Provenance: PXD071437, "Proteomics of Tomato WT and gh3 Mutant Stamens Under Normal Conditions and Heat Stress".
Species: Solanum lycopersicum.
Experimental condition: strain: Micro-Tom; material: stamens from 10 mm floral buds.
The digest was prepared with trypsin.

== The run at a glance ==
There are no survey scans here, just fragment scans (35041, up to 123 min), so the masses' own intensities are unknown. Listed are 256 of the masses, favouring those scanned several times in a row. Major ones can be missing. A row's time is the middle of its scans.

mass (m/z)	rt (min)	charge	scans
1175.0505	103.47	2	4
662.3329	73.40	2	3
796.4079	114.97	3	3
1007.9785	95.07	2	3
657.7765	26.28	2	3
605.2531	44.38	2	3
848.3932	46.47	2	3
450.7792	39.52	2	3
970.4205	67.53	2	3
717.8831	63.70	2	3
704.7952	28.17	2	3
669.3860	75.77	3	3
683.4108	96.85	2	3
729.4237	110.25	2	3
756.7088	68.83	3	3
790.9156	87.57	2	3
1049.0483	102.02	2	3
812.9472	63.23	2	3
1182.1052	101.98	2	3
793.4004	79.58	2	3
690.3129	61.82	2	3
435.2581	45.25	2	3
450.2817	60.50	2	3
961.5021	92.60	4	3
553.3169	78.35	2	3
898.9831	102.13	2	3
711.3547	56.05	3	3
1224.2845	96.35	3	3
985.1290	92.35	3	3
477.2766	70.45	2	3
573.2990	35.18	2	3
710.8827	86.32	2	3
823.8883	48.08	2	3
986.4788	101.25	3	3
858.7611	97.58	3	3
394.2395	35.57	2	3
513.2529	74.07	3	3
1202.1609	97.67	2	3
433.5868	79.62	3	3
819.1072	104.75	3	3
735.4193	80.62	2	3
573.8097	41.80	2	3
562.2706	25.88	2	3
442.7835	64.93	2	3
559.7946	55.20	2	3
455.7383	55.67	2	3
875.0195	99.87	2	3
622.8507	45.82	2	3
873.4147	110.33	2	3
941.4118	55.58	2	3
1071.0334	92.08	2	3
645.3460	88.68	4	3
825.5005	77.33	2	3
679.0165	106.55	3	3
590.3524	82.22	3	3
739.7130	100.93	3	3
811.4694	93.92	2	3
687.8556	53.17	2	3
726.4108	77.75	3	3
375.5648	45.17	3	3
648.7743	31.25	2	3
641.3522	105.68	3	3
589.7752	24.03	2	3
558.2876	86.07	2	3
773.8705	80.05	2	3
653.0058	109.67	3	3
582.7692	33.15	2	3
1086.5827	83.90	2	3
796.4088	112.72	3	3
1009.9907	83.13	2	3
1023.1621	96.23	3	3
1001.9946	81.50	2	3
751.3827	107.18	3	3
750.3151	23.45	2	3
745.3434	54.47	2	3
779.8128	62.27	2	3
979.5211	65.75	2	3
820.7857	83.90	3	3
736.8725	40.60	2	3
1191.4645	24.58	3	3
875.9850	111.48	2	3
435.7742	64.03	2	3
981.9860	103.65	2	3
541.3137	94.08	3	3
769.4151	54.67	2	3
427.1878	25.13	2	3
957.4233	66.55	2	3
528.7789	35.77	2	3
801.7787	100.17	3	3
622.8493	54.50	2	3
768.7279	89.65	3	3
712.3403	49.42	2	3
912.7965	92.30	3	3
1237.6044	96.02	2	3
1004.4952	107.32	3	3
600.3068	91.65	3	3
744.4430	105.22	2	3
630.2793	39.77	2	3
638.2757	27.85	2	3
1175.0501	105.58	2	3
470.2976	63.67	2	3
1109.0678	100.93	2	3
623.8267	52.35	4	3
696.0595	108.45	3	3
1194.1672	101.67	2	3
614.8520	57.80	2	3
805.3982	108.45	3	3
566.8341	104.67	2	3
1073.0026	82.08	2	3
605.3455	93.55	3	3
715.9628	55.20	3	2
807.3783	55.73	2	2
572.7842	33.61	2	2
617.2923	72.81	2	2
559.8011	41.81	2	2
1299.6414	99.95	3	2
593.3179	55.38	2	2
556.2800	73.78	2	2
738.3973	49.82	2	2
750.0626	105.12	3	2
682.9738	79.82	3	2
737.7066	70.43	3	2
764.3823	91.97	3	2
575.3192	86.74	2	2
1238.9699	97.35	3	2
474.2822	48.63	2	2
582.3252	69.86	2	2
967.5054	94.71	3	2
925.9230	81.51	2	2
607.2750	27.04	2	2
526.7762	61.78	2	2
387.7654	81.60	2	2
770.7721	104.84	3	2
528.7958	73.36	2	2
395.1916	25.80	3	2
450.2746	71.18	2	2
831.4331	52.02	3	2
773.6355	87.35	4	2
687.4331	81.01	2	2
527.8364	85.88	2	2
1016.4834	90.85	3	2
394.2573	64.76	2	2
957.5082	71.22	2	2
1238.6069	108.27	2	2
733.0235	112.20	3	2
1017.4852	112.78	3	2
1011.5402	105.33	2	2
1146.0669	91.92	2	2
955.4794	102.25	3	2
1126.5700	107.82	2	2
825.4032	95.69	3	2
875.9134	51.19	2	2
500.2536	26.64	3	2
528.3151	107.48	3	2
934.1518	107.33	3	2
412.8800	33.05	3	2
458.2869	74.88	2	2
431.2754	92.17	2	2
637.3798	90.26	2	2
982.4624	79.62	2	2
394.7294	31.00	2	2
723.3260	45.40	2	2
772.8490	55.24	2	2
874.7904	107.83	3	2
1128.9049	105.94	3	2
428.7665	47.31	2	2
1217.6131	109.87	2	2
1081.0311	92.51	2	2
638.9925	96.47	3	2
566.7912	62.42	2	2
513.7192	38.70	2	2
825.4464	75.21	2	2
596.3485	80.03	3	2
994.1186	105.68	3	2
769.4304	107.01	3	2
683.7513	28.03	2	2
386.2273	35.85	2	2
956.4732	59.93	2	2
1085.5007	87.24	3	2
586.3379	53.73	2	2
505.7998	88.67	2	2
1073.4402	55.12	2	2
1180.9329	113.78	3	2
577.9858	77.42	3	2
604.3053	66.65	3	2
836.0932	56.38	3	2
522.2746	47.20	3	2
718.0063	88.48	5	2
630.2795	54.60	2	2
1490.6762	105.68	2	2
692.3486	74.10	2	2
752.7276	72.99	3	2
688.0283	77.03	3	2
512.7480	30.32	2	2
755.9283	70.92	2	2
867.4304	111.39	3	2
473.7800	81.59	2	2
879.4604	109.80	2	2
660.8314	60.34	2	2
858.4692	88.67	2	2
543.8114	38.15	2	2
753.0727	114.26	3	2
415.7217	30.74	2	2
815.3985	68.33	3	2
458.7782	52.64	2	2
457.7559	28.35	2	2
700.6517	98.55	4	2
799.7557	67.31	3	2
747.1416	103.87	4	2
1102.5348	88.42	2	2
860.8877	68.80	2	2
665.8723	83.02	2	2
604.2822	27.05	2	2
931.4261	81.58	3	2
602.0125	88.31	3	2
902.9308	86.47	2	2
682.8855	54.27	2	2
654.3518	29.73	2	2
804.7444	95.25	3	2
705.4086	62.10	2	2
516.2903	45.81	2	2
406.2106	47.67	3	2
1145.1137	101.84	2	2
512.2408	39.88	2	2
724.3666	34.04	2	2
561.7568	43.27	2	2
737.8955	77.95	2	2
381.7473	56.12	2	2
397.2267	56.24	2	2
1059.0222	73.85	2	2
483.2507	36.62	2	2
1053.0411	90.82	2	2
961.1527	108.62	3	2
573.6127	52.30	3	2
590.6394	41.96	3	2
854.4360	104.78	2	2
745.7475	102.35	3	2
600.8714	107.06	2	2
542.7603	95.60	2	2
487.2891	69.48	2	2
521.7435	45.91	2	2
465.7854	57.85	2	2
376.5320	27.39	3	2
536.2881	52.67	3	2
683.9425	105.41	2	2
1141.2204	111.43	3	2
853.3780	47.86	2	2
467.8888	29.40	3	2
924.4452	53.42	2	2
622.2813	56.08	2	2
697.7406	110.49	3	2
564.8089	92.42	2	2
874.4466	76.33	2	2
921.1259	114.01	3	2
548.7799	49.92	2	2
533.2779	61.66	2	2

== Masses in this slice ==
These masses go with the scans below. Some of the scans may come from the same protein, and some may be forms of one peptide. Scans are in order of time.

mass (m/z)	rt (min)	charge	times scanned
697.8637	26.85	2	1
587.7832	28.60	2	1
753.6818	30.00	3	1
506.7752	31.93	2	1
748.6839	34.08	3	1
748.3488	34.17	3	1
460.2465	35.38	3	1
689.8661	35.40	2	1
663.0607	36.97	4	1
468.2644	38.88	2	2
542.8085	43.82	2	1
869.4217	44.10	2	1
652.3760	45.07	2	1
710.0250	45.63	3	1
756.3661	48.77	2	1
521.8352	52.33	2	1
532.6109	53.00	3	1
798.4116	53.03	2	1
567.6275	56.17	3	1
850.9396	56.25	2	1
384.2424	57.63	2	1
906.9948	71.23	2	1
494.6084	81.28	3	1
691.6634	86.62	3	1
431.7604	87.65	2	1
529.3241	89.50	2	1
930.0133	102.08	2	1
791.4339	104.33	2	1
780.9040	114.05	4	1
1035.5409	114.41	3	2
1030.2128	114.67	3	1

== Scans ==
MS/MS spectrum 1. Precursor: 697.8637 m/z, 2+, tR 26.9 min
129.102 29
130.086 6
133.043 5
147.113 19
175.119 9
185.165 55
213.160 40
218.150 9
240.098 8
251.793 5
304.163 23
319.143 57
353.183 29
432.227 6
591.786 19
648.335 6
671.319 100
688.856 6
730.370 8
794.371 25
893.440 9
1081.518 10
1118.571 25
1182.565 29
Candidates, best first:
  VLTSTVGM(ox)KDEAK (secure)
From: DNA/RNA-binding protein Alba-like domain-containing protein (A0A3Q7EM92)
Identified fragments: 129.10 = y1-H2O, 130.09 = y1-NH3, 147.11 = y1, 185.17 = a2, 213.16 = b2, 218.15 = y2, 432.23 = int. VGM(ox)K, 591.79 = y11++, 648.34 = y12++, 688.86 = prec-H2O++, 730.37 = y7-CH4SO, 794.37 = y7, 893.44 = y8, 1081.52 = y10, 1118.57 = y11-CH4SO, 1182.57 = y11

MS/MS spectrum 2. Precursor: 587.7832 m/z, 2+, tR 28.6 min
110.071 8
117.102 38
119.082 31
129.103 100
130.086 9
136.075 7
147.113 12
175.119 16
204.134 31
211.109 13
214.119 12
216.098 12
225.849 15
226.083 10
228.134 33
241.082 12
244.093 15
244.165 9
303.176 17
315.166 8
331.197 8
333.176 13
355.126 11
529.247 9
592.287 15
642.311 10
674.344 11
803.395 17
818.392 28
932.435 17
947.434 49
Candidates, best first:
  VQEENELEGK (secure)
From: ubiquitinyl hydrolase 1 (LOC101265818, A0A3Q7G3Q5)
Identified fragments: 129.10 = y1-H2O, 130.09 = y1-NH3, 147.11 = y1, 204.13 = y2, 211.11 = b2-NH3, 228.13 = b2, 315.17 = y3-H2O, 333.18 = y3, 529.25 = y9-H2O++, 818.39 = y7, 947.43 = y8

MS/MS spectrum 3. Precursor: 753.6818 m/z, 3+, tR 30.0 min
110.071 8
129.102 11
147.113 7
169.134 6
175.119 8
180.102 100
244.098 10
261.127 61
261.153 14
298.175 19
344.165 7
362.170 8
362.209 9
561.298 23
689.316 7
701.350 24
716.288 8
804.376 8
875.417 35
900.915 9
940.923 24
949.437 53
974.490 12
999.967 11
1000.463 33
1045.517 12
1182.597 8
Candidates, best first:
  LM(ox)TPSNTNSDHAVAQDGAATNK (secure)
From: DNA/RNA-binding protein Alba-like domain-containing protein (A0A3Q7EM92)
Identified fragments: 110.07 = immonium H, 129.10 = y1-H2O, 147.11 = y1, 261.13 = b2, 261.15 = y2, 298.18 = b3-CH4SO, 344.17 = b3-H2O, 362.17 = b3, 362.21 = y3, 561.30 = y6, 804.38 = y8, 875.42 = y9, 900.92 = y18++, 940.92 = b19-NH3++, 949.44 = b19++, 974.49 = y10, 999.97 = y20++, 1045.52 = y11, 1182.60 = y12

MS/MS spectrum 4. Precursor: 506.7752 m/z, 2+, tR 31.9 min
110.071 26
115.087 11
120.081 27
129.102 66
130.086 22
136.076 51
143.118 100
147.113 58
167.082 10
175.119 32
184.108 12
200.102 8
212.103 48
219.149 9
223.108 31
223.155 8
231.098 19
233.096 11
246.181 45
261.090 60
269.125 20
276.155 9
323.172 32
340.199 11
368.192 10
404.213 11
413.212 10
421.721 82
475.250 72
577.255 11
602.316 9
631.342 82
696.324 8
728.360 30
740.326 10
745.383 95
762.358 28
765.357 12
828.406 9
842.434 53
Candidates, best first:
  GIPNGVAQEK (secure)
From: NAP1-related protein 2 (A0A3Q7HU18)
Identified fragments: 129.10 = y1-H2O, 130.09 = y1-NH3, 143.12 = a2, 147.11 = y1, 184.11 = int. PN-CO, 200.10 = int. AQ, 212.10 = int. PN, 269.13 = int. PNG, 276.16 = y2, 368.19 = int. PNGV, 404.21 = y3, 413.21 = y8-NH3++, 421.72 = y8++, 475.25 = y4, 631.34 = y6, 728.36 = y7-NH3, 745.38 = y7, 842.43 = y8

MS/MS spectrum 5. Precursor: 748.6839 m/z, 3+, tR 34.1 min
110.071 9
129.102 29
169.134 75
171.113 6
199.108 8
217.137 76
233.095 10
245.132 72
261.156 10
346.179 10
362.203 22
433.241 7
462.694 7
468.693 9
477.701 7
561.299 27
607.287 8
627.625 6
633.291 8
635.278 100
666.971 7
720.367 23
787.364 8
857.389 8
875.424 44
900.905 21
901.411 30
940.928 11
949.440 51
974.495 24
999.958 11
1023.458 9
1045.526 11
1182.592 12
Candidates, best first:
  LMTPSNTNSDHAVAQDGAATNK selected as M+1 (secure)
From: DNA/RNA-binding protein Alba-like domain-containing protein (A0A3Q7EM92)
Identified fragments: 110.07 = immonium H, 129.10 = y1-H2O, 171.11 = int. AV, 199.11 = int. TP, 217.14 = a2, 233.10 = int. MT, 245.13 = b2, 261.16 = y2, 346.18 = b3, 362.20 = y3, 433.24 = y4, 561.30 = y6, 633.29 = y19+++, 635.28 = b12++, 666.97 = y20+++, 787.36 = y8-NH3, 857.39 = y17++, 875.42 = y9, 900.91 = y18++, 901.41 = y18++ isotope, 940.93 = y19-NH3++, 949.44 = y19++, 974.50 = y10, 999.96 = y20++, 1045.53 = y11, 1182.59 = y12

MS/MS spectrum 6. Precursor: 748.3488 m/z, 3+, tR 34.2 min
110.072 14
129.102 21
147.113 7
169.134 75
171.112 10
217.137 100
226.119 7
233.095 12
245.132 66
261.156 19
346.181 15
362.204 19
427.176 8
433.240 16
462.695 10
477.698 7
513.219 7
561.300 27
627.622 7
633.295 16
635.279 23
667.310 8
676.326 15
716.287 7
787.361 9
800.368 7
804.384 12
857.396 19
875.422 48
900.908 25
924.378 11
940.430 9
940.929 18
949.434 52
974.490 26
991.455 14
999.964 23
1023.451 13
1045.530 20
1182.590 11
Against scan 3, the neutral mass is about 16.00 Da lighter. Shared peaks include scan 3's y6, y8, y9, y10, y11, y12, y18++ and y20++. Moved by the same mass: scan 3's b2 to 245.13, b3 to 346.18.
Candidates, best first:
  LMTPSNTNSDHAVAQDGAATNK (secure)
From: DNA/RNA-binding protein Alba-like domain-containing protein (A0A3Q7EM92)
Identified fragments: 110.07 = immonium H, 129.10 = y1-H2O, 147.11 = y1, 171.11 = int. AV, 217.14 = a2, 233.10 = int. MT, 245.13 = b2, 261.16 = y2, 346.18 = b3, 362.20 = y3, 433.24 = y4, 561.30 = y6, 633.30 = y19+++, 635.28 = b12++, 676.33 = y7, 787.36 = y8-NH3, 800.37 = y16++, 804.38 = y8, 857.40 = y17++, 875.42 = y9, 900.91 = y18++, 940.43 = y19-H2O++, 940.93 = y19-NH3++, 949.43 = y19++, 974.49 = y10, 991.46 = y20-NH3++, 999.96 = y20++, 1045.53 = y11, 1182.59 = y12

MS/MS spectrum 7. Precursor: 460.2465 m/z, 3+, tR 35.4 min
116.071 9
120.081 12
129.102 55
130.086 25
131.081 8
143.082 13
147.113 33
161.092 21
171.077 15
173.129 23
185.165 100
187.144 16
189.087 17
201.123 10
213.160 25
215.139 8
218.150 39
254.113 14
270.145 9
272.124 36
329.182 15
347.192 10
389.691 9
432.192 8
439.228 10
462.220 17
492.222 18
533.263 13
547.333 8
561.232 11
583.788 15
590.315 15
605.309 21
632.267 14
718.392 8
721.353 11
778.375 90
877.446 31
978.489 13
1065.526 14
Relative to scan 1, this peptide measures about 16.00 Da lighter. Recurring here: that scan's b2, y1 and y2. Moved by the same mass, divided by the ion's charge: scan 1's y7 to 778.38, y8 to 877.45, y10 to 1065.53, y11++ to 583.79.
Candidates, best first:
  VLTSTVGMKDEAK (secure)
From: DNA/RNA-binding protein Alba-like domain-containing protein (A0A3Q7EM92)
Identified fragments: 129.10 = y1-H2O, 130.09 = y1-NH3, 147.11 = y1, 161.09 = int. TS-CO, 171.08 = int. TS-H2O, 185.17 = a2, 187.14 = int. LT-CO, 189.09 = int. TS, 201.12 = y2-NH3, 213.16 = b2, 215.14 = int. LT, 218.15 = y2, 329.18 = y3-H2O, 347.19 = y3, 389.69 = y7++, 432.19 = int. GMKD, 439.23 = y8++, 462.22 = y4, 533.26 = y10++, 583.79 = y11++, 590.32 = y5, 721.35 = y6, 778.38 = y7, 877.45 = y8, 978.49 = y9, 1065.53 = y10

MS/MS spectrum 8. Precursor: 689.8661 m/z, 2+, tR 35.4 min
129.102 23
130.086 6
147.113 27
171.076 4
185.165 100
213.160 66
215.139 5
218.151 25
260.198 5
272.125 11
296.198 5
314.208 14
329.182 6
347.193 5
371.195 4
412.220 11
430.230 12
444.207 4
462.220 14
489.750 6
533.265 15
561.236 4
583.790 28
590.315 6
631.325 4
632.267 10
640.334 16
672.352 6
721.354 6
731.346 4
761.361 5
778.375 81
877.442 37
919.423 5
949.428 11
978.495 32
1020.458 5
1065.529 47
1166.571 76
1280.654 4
The same neutral mass as scan 7, at another charge and at about the same time. Shared peaks include that scan's y5, y6, y7, y8, y9, y10, y10++ and y11++.
Candidates, best first:
  VLTSTVGMKDEAK (secure)
From: DNA/RNA-binding protein Alba-like domain-containing protein (A0A3Q7EM92)
Identified fragments: 129.10 = y1-H2O, 130.09 = y1-NH3, 147.11 = y1, 185.17 = a2, 213.16 = b2, 215.14 = int. LT, 218.15 = y2, 296.20 = b3-H2O, 314.21 = b3, 329.18 = y3-H2O, 347.19 = y3, 444.21 = y4-H2O, 462.22 = y4, 489.75 = y9++, 533.27 = y10++, 583.79 = y11++, 590.32 = y5, 631.33 = y12-H2O++, 640.33 = y12++, 721.35 = y6, 778.38 = y7, 877.44 = y8, 978.50 = y9, 1065.53 = y10, 1166.57 = y11

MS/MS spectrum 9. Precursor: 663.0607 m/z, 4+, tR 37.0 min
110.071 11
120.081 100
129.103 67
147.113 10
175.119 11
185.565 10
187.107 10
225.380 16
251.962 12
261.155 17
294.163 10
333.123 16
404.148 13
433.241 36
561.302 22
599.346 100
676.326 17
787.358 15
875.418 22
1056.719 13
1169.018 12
Relative to scan 3, this peptide measures about 390.19 Da heavier. The peaks in common include scan 3's y1, y2, y6 and y9.
Candidates, best first:
  FDKLM(ox)TPSNTNSDHAVAQDGAATNK (probable)
From: DNA/RNA-binding protein Alba-like domain-containing protein (A0A3Q7EM92)
Identified fragments: 110.07 = immonium H, 120.08 = immonium F, 129.10 = y1-H2O, 147.11 = y1, 261.16 = y2, 433.24 = y4, 561.30 = y6, 676.33 = y7, 787.36 = y8-NH3, 875.42 = y9

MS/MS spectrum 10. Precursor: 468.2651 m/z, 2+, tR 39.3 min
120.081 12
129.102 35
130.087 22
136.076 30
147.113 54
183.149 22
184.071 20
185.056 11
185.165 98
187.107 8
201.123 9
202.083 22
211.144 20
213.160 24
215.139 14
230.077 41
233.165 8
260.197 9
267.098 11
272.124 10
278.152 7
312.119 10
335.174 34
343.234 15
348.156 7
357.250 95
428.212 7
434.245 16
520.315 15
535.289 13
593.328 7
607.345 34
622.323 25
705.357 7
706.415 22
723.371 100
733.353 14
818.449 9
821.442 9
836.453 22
Compared with scan 8, the neutral mass is about 443.20 Da lighter. Recurring here: scan 8's b2 and y1. Moved by the same mass: that scan's y6 to 278.15 (y2 here), y7 to 335.17 (y3 here), y8 to 434.25 (y4 here), y9 to 535.29 (y5 here), y10 to 622.32 (y6 here).
Candidates, best first:
  VLTSTVGMK (secure)
From: DNA/RNA-binding protein Alba-like domain-containing protein (A0A3Q7EM92)
Identified fragments: 129.10 = y1-H2O, 130.09 = y1-NH3, 147.11 = y1, 185.17 = a2, 201.12 = int. TV, 213.16 = b2, 215.14 = int. LT, 278.15 = y2, 335.17 = y3, 434.25 = y4, 535.29 = y5, 622.32 = y6, 705.36 = y7-H2O, 723.37 = y7, 818.45 = y8-H2O, 836.45 = y8

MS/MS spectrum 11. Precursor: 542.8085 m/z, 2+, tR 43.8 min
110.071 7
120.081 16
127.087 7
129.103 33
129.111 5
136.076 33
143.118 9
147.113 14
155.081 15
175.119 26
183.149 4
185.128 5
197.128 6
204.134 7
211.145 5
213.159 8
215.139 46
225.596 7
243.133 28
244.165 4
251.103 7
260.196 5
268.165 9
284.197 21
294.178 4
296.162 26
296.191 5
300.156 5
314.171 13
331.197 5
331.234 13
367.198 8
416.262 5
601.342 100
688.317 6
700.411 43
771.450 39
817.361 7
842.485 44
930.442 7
Candidates, best first:
  ELAAVGQAVAR (secure)
From: Enhancer of mRNA-decapping protein 4 WD40 repeat region domain-containing protein (LOC101268011, A0A3Q7HG37)
Identified fragments: 175.12 = y1, 185.13 = int. LA, 215.14 = a2, 243.13 = b2, 296.16 = b3-H2O, 314.17 = b3, 367.20 = b4-H2O, 416.26 = y4, 601.34 = y6, 700.41 = y7, 771.45 = y8, 842.49 = y9

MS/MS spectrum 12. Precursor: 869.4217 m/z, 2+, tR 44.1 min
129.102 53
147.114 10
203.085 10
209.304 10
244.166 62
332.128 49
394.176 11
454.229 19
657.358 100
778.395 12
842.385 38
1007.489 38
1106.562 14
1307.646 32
Candidates, best first:
  MAEVNSVTQSSEQSIK (probable)
From: DRBM domain-containing protein (LOC101257125, A0A3Q7FCS2)
Identified fragments: 129.10 = y1-H2O, 147.11 = y1, 203.09 = b2, 332.13 = b3, 778.40 = y7, 1106.56 = y10, 1307.65 = y12

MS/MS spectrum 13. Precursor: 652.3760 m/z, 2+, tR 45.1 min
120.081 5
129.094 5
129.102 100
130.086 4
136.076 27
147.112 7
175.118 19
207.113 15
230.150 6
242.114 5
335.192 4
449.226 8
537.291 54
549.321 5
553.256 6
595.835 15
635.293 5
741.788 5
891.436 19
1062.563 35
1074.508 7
Candidates, best first: unknown

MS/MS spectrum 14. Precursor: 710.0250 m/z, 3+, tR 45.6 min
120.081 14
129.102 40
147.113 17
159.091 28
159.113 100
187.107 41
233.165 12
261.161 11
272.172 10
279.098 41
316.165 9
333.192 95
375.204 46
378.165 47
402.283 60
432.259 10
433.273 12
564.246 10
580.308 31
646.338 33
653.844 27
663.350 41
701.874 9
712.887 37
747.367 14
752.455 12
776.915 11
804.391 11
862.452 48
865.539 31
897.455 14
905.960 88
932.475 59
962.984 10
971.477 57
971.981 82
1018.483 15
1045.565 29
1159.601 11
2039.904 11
Candidates, best first:
  SVMSGNQVSSGNDIPVQRPR (probable)
From: ubiquitinyl hydrolase 1 (LOC101265818, A0A3Q7G3Q5)
Identified fragments: 159.11 = a2, 187.11 = b2, 272.17 = y2, 433.27 = y7++, 663.35 = y12++, 712.89 = y13++, 752.46 = y6, 776.92 = y14++, 862.45 = y16++, 865.54 = y7, 897.46 = y17-NH3++, 905.96 = y17++, 971.48 = y18++, 971.98 = y18++ isotope

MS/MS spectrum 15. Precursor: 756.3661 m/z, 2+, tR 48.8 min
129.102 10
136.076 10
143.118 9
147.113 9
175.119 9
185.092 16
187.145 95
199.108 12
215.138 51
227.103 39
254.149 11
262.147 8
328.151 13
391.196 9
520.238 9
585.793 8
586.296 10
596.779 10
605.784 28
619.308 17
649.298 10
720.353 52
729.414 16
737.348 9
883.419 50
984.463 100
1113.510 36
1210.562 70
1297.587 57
Candidates, best first:
  TLSPETYTVEESR (secure)
From: Enhancer of mRNA-decapping protein 4 WD40 repeat region domain-containing protein (LOC101268011, A0A3Q7HG37)
Identified fragments: 136.08 = immonium Y, 175.12 = y1, 185.09 = int. SP, 187.15 = a2, 199.11 = int. PE-CO, 215.14 = b2, 227.10 = int. PE, 262.15 = y2, 328.15 = int. PET, 391.20 = y3, 520.24 = y4, 596.78 = y10-H2O++, 605.78 = y10++, 619.31 = y5, 649.30 = y11++, 720.35 = y6, 883.42 = y7, 984.46 = y8, 1113.51 = y9, 1210.56 = y10, 1297.59 = y11

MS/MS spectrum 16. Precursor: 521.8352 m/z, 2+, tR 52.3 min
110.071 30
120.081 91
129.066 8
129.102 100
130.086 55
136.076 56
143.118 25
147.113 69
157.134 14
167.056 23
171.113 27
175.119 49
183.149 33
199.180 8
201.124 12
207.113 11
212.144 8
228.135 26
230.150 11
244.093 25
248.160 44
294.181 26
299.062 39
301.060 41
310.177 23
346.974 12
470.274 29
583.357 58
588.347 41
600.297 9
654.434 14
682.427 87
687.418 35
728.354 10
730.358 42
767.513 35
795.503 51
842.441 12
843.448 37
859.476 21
Candidates, best first:
  ARIEIVLTK (probable)
From: DNA/RNA-binding protein Alba-like domain-containing protein (A0A3Q7EM92)
Identified fragments: 129.10 = y1-H2O, 130.09 = y1-NH3, 147.11 = y1, 230.15 = y2-H2O, 248.16 = y2, 470.27 = b4, 583.36 = b5, 654.43 = a6, 682.43 = b6, 767.51 = a7, 795.50 = b7

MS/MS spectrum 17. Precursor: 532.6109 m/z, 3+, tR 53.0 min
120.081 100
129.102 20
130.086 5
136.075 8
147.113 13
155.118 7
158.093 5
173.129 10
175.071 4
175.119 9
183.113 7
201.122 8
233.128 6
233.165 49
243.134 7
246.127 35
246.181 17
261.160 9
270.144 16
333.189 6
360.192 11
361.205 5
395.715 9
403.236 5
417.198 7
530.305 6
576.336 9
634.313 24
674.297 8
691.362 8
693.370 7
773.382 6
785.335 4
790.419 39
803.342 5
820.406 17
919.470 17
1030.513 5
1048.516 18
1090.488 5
Candidates, best first:
  FLSSIEVEDSKDVK (secure)
From: NAP1-related protein 2 (A0A3Q7HU18)
Identified fragments: 120.08 = immonium F, 129.10 = y1-H2O, 130.09 = y1-NH3, 147.11 = y1, 173.13 = int. LS-CO, 175.07 = int. SS, 183.11 = int. LS-H2O, 201.12 = int. LS, 233.17 = a2, 243.13 = int. IE, 246.18 = y2, 261.16 = b2, 361.21 = y3, 417.20 = int. SSIE, 576.34 = y5, 691.36 = y6, 820.41 = y7, 919.47 = y8, 1030.51 = y9-H2O, 1048.52 = y9

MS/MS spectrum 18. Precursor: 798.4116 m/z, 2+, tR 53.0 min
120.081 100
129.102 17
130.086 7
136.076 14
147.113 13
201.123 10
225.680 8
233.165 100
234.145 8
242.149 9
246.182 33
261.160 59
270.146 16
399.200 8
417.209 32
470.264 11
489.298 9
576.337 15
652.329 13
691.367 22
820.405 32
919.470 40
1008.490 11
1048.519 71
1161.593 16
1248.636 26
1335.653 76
Same neutral mass as scan 17, in a different charge state and at about the same time. The peaks in common include scan 17's b2, y1, y2, y5, y6, y7, y8 and y9.
Candidates, best first:
  FLSSIEVEDSKDVK (secure)
From: NAP1-related protein 2 (A0A3Q7HU18)
Identified fragments: 120.08 = immonium F, 129.10 = y1-H2O, 130.09 = y1-NH3, 147.11 = y1, 201.12 = int. LS, 233.17 = a2, 246.18 = y2, 261.16 = b2, 417.21 = b4-H2O, 489.30 = y4, 576.34 = y5, 691.37 = y6, 820.41 = y7, 919.47 = y8, 1048.52 = y9, 1161.59 = y10, 1248.64 = y11, 1335.65 = y12

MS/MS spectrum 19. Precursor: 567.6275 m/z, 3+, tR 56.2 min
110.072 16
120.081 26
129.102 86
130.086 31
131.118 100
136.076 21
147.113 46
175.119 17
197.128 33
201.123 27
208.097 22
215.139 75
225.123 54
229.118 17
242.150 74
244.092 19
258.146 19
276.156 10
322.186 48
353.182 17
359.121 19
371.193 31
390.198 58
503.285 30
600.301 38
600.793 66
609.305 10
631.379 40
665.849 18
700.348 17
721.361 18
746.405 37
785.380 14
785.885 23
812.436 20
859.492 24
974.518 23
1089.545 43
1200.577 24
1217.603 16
Candidates, best first:
  LQEIQDDLDKINEK (secure)
From: NAP1-related protein 2 (A0A3Q7HU18)
Identified fragments: 129.10 = y1-H2O, 130.09 = y1-NH3, 147.11 = y1, 201.12 = int. DL-CO, 225.12 = b2-NH3, 229.12 = int. DL, 242.15 = b2, 244.09 = int. QD, 258.15 = y2-H2O, 276.16 = y2, 353.18 = b3-H2O, 359.12 = int. QDD, 371.19 = b3, 390.20 = y3, 503.29 = y4, 600.30 = y10-H2O++, 600.79 = y10-NH3++, 609.31 = y10++, 631.38 = y5, 665.85 = y11++, 721.36 = y12-H2O++, 746.41 = y6, 785.89 = y13-NH3++, 859.49 = y7, 974.52 = y8, 1089.55 = y9, 1200.58 = y10-NH3, 1217.60 = y10

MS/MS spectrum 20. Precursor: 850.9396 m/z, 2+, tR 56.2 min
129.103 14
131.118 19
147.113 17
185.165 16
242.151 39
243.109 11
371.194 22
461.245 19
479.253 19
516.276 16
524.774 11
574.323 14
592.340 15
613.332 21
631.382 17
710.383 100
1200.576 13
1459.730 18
Same neutral mass as scan 19, at another charge and at about the same time. Shared peaks include scan 19's b2, b3, y1 and y5.
Candidates, best first:
  LQEIQDDLDKINEK (probable)
From: NAP1-related protein 2 (A0A3Q7HU18)
Identified fragments: 129.10 = y1-H2O, 147.11 = y1, 242.15 = b2, 371.19 = b3, 479.25 = y8-NH3++, 631.38 = y5, 1200.58 = y10-NH3, 1459.73 = y12

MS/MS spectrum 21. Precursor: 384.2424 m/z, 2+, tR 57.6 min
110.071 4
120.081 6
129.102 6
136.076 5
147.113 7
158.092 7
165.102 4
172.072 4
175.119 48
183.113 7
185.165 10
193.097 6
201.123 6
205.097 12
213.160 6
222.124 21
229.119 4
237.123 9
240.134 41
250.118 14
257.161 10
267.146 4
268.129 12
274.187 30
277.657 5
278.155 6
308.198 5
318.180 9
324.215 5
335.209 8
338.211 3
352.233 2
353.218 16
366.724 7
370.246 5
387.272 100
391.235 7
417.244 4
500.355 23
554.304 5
Candidates, best first: no confident match

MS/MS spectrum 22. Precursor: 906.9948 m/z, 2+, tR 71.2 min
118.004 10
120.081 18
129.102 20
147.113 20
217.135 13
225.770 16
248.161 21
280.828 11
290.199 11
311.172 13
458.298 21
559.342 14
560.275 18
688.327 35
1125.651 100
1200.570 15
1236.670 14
Candidates, best first:
  FPSEVQPQLEVTPITK (probable)
From: Enhancer of mRNA-decapping protein 4 WD40 repeat region domain-containing protein (LOC101268011, A0A3Q7HG37)
Identified fragments: 120.08 = immonium F, 129.10 = y1-H2O, 147.11 = y1, 217.14 = a2, 248.16 = y2, 458.30 = y4, 559.34 = y5, 560.28 = b5, 688.33 = b6, 1125.65 = y10, 1236.67 = y11-NH3

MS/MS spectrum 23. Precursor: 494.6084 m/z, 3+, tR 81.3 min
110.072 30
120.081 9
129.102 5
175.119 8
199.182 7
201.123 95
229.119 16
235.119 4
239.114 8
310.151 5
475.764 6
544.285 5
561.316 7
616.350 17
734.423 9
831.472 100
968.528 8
Candidates, best first:
  DLLATHPGLEFLR (probable)
From: EF-hand domain-containing protein (LOC101251680, A0A3Q7GKX2)
Identified fragments: 110.07 = immonium H, 120.08 = immonium F, 175.12 = y1, 201.12 = a2, 229.12 = b2, 235.12 = int. HP, 239.11 = int. TH, 310.15 = int. ATH, 475.76 = y8-H2O++, 734.42 = y6, 831.47 = y7, 968.53 = y8

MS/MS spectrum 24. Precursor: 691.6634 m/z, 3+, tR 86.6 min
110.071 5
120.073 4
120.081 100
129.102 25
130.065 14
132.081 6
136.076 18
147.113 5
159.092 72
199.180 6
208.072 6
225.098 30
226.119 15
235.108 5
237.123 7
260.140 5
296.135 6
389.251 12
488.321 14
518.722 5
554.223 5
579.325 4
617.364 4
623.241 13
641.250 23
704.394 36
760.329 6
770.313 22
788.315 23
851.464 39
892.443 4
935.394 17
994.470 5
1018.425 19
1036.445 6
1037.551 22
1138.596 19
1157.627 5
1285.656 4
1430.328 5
Candidates, best first:
  SHAEESFFTWFSEVNKK (secure)
From: NAP1-related protein 2 (A0A3Q7HU18)
Identified fragments: 110.07 = immonium H, 120.08 = immonium F, 129.10 = y1-H2O, 147.11 = y1, 159.09 = immonium W, 225.10 = b2, 235.11 = int. SF, 296.14 = b3, 389.25 = y3, 488.32 = y4, 518.72 = b9++, 554.22 = b5, 617.36 = y5, 623.24 = b6-H2O, 641.25 = b6, 704.39 = y6, 760.33 = a7, 770.31 = b7-H2O, 788.32 = b7, 851.46 = y7, 935.39 = b8, 1018.43 = b9-H2O, 1036.45 = b9, 1037.55 = y8, 1138.60 = y9, 1285.66 = y10

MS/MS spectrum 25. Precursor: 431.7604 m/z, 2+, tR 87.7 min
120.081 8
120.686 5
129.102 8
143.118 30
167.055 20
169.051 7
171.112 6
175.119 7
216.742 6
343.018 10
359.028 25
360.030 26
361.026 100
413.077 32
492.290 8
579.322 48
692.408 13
Candidates, best first:
  GLLSFLGR (favoured)
  AVTVFGIR (outside chance)
The fragments do not clearly separate these candidates.
From: HR-like lesion-inducer (LOC101261585, A0A3Q7G126), if the peptide is right
Identified fragments (first sequence): 120.08 = immonium F, 143.12 = a2, 171.11 = b2, 175.12 = y1, 492.29 = y4, 579.32 = y5, 692.41 = y6

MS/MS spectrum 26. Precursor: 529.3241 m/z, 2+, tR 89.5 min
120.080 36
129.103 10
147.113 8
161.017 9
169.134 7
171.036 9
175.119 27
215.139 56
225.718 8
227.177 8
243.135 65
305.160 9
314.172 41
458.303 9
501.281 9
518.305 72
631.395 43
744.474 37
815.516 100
Candidates, best first:
  LEALLPVFR (secure)
From: ubiquitinyl hydrolase 1 (LOC101265818, A0A3Q7G3Q5)
Identified fragments: 120.08 = immonium F, 175.12 = y1, 215.14 = a2, 227.18 = int. LL, 243.14 = b2, 305.16 = y2-NH3, 314.17 = b3, 501.28 = y4-NH3, 518.31 = y4, 631.40 = y5, 744.47 = y6, 815.52 = y7

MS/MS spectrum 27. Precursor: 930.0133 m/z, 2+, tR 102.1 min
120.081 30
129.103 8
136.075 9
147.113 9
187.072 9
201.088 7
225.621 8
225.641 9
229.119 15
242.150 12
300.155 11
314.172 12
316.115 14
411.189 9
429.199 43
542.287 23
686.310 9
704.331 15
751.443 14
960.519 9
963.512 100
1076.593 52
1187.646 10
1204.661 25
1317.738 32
Candidates, best first:
  LDAELLQLPDVSSFAIK (secure)
From: EF-hand domain-containing protein (LOC101251680, A0A3Q7GKX2)
Identified fragments: 120.08 = immonium F, 129.10 = y1-H2O, 147.11 = y1, 187.07 = int. DA, 201.09 = int. AE, 229.12 = b2, 242.15 = int. LQ, 300.16 = b3, 314.17 = int. AEL, 316.12 = int. DAE, 411.19 = b4-H2O, 429.20 = b4, 542.29 = b5, 751.44 = y7, 963.51 = y9, 1076.59 = y10, 1187.65 = y11-NH3, 1204.66 = y11, 1317.74 = y12

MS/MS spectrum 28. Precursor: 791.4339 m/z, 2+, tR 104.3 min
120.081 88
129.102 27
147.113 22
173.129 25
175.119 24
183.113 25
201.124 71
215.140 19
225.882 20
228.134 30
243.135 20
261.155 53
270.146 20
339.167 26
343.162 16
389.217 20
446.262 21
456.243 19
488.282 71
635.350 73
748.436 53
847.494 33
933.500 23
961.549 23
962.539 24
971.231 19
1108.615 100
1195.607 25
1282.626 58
Candidates, best first:
  LSSSVFNVLFNLNK (secure)
From: EF-hand domain-containing protein (LOC101251680, A0A3Q7GKX2)
Identified fragments: 120.08 = immonium F, 129.10 = y1-H2O, 147.11 = y1, 173.13 = a2, 183.11 = b2-H2O, 201.12 = b2, 228.13 = int. NL, 261.16 = y2, 270.15 = b3-H2O, 456.24 = b5-H2O, 488.28 = y4, 635.35 = y5, 748.44 = y6, 847.49 = y7, 961.55 = y8, 1108.62 = y9

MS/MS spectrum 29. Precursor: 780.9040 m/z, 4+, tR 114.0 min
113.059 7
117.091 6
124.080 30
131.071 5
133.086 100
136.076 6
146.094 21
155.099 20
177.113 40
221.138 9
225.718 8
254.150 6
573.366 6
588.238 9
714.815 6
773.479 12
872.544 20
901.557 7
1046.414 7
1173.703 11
Candidates, best first:
  YM(ox)QQHNEVELSALGM(ox)AITTVVTVAEILK (uncertain)
From: DNA/RNA-binding protein Alba-like domain-containing protein (A0A3Q7EM92), if the peptide is right
Identified fragments: 136.08 = immonium Y, 573.37 = y5, 588.24 = b9++, 714.82 = b12-H2O++, 773.48 = y7, 872.54 = y8, 1173.70 = y11

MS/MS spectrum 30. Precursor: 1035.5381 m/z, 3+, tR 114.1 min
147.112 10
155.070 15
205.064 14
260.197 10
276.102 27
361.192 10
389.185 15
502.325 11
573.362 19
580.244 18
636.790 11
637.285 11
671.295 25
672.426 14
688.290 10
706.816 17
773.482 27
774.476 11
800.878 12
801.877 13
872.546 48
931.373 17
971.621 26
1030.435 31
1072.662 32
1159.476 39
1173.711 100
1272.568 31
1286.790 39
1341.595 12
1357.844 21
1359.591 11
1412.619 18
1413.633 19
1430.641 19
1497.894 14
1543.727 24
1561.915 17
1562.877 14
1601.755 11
Candidates, best first:
  YMQQHNEVELSALGM(ox)AITTVVTVAEILK (secure)
From: DNA/RNA-binding protein Alba-like domain-containing protein (A0A3Q7EM92)
Identified fragments: 147.11 = y1, 205.06 = int. GM(ox), 260.20 = y2, 276.10 = int. GM(ox)A, 389.19 = int. ALGM(ox), 502.33 = y4, 573.36 = y5, 580.24 = b9++, 636.79 = b10++, 671.30 = b11-H2O++, 672.43 = y6, 688.29 = b5, 706.82 = b12-H2O++, 773.48 = y7, 800.88 = b14++, 872.55 = y8, 931.37 = b7, 971.62 = y9, 1030.44 = b8, 1072.66 = y10, 1159.48 = b9, 1173.71 = y11, 1272.57 = b10, 1286.79 = y12, 1341.60 = b11-H2O, 1357.84 = y13, 1359.59 = b11, 1412.62 = b12-H2O, 1413.63 = b12-NH3, 1430.64 = b12, 1497.89 = y15-CH4SO, 1543.73 = b13, 1561.92 = y15

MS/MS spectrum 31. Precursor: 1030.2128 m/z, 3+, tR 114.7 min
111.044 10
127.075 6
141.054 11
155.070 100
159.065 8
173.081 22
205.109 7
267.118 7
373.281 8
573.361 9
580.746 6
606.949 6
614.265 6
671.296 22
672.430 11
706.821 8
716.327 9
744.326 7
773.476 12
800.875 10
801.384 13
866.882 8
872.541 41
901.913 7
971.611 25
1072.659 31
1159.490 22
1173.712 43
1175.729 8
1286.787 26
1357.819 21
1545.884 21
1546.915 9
Against scan 30, the neutral mass is about 15.98 Da lighter. Recurring here: that scan's y6, y7, y8, y9, y10, y11, y12 and y13.
Candidates, best first:
  YMQQHNEVELSALGMAITTVVTVAEILK (probable)
From: DNA/RNA-binding protein Alba-like domain-containing protein (A0A3Q7EM92)
Identified fragments: 267.12 = a2, 373.28 = y3, 573.36 = y5, 671.30 = b11-H2O++, 672.43 = y6, 706.82 = b12-H2O++, 773.48 = y7, 800.88 = b14++, 801.38 = b14++ isotope, 872.54 = y8, 901.91 = b16++, 971.61 = y9, 1072.66 = y10, 1159.49 = b9, 1173.71 = y11, 1286.79 = y12, 1357.82 = y13, 1545.88 = y15

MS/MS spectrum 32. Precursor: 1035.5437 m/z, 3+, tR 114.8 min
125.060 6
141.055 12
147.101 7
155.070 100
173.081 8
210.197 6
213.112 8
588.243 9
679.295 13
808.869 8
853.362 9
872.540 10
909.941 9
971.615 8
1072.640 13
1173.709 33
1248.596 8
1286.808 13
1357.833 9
Same precursor as scan 30. A modification may sit on another residue here, which would move the fragments between the two sites. The peaks in common include that scan's y8, y9, y11, y12 and y13.
Candidates, best first:
  YM(ox)QQHNEVELSALGMAITTVVTVAEILK (probable)
From: DNA/RNA-binding protein Alba-like domain-containing protein (A0A3Q7EM92)
Identified fragments: 588.24 = b9++, 679.30 = b11-H2O++, 808.87 = b14++, 872.54 = y8, 971.62 = y9, 1173.71 = y11, 1286.81 = y12, 1357.83 = y13

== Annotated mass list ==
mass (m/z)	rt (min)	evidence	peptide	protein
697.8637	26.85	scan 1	VLTSTVGM(ox)KDEAK	DNA/RNA-binding protein Alba-like domain-containing protein (A0A3Q7EM92)
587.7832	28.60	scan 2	VQEENELEGK	ubiquitinyl hydrolase 1 (A0A3Q7G3Q5)
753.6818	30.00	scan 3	LM(ox)TPSNTNSDHAVAQDGAATNK	DNA/RNA-binding protein Alba-like domain-containing protein (A0A3Q7EM92)
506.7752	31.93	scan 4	GIPNGVAQEK	NAP1-related protein 2 (A0A3Q7HU18)
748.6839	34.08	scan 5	LMTPSNTNSDHAVAQDGAATNK selected as M+1	DNA/RNA-binding protein Alba-like domain-containing protein (A0A3Q7EM92)
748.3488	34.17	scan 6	LMTPSNTNSDHAVAQDGAATNK	DNA/RNA-binding protein Alba-like domain-containing protein (A0A3Q7EM92)
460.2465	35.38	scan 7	VLTSTVGMKDEAK	DNA/RNA-binding protein Alba-like domain-containing protein (A0A3Q7EM92)
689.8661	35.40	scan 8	VLTSTVGMKDEAK	DNA/RNA-binding protein Alba-like domain-containing protein (A0A3Q7EM92)
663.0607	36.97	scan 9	FDKLM(ox)TPSNTNSDHAVAQDGAATNK	DNA/RNA-binding protein Alba-like domain-containing protein (A0A3Q7EM92)
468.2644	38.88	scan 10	VLTSTVGMK	DNA/RNA-binding protein Alba-like domain-containing protein (A0A3Q7EM92)
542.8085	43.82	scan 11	ELAAVGQAVAR	Enhancer of mRNA-decapping protein 4 WD40 repeat region domain-containing protein (A0A3Q7HG37)
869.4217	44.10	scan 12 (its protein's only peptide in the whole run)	MAEVNSVTQSSEQSIK	DRBM domain-containing protein (A0A3Q7FCS2) (rests on one peptide)
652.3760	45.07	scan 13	not assigned	-
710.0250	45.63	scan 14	SVMSGNQVSSGNDIPVQRPR	ubiquitinyl hydrolase 1 (A0A3Q7G3Q5)
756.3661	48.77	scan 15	TLSPETYTVEESR	Enhancer of mRNA-decapping protein 4 WD40 repeat region domain-containing protein (A0A3Q7HG37)
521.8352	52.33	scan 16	ARIEIVLTK	DNA/RNA-binding protein Alba-like domain-containing protein (A0A3Q7EM92)
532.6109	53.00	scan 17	FLSSIEVEDSKDVK	NAP1-related protein 2 (A0A3Q7HU18)
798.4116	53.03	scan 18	FLSSIEVEDSKDVK	NAP1-related protein 2 (A0A3Q7HU18)
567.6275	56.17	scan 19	LQEIQDDLDKINEK	NAP1-related protein 2 (A0A3Q7HU18)
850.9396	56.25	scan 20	LQEIQDDLDKINEK	NAP1-related protein 2 (A0A3Q7HU18)
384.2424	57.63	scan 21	not assigned	-
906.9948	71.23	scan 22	FPSEVQPQLEVTPITK	Enhancer of mRNA-decapping protein 4 WD40 repeat region domain-containing protein (A0A3Q7HG37)
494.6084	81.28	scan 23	DLLATHPGLEFLR	EF-hand domain-containing protein (A0A3Q7GKX2)
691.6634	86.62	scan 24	SHAEESFFTWFSEVNKK	NAP1-related protein 2 (A0A3Q7HU18)
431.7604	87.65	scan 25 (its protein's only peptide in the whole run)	GLLSFLGR (uncertain)	HR-like lesion-inducer (A0A3Q7G126), if the peptide is right (rests on one peptide)
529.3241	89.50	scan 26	LEALLPVFR	ubiquitinyl hydrolase 1 (A0A3Q7G3Q5)
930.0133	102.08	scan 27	LDAELLQLPDVSSFAIK	EF-hand domain-containing protein (A0A3Q7GKX2)
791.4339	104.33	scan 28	LSSSVFNVLFNLNK	EF-hand domain-containing protein (A0A3Q7GKX2)
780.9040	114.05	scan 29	YM(ox)QQHNEVELSALGM(ox)AITTVVTVAEILK (uncertain)	DNA/RNA-binding protein Alba-like domain-containing protein (A0A3Q7EM92), if the peptide is right
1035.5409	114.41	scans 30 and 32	YMQQHNEVELSALGM(ox)AITTVVTVAEILK	DNA/RNA-binding protein Alba-like domain-containing protein (A0A3Q7EM92)
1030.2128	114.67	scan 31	YMQQHNEVELSALGMAITTVVTVAEILK	DNA/RNA-binding protein Alba-like domain-containing protein (A0A3Q7EM92)

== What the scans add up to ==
- Scans 1, 3, 5, 6, 7, 8, 9, 10, 16, 30, 31 and 32: 6 peptides of DNA/RNA-binding protein Alba-like domain-containing protein (A0A3Q7EM92). These scans cover residues 49-76, 86-98, 105-113 and 117-141 of its 154 residues. Scan 29 may belong here too.
- Scans 2, 14 and 26: 3 peptides of ubiquitinyl hydrolase 1 (LOC101265818, A0A3Q7G3Q5). These scans cover residues 314-322, 445-454 and 546-565 of its 635 residues.
- Scans 4, 17, 18, 19, 20 and 24: 4 peptides of NAP1-related protein 2 (A0A3Q7HU18). These scans cover residues 28-41, 99-112, 158-167 and 173-189 of its 234 residues.
- Scans 11, 15 and 22: 3 peptides of Enhancer of mRNA-decapping protein 4 WD40 repeat region domain-containing protein (LOC101268011, A0A3Q7HG37). These scans cover residues 210-225, 876-888 and 1085-1095 of its 1407 residues.
- Scans 23, 27 and 28: 3 peptides of EF-hand domain-containing protein (LOC101251680, A0A3Q7GKX2). These scans cover residues 12-28, 244-256 and 466-479 of its 539 residues.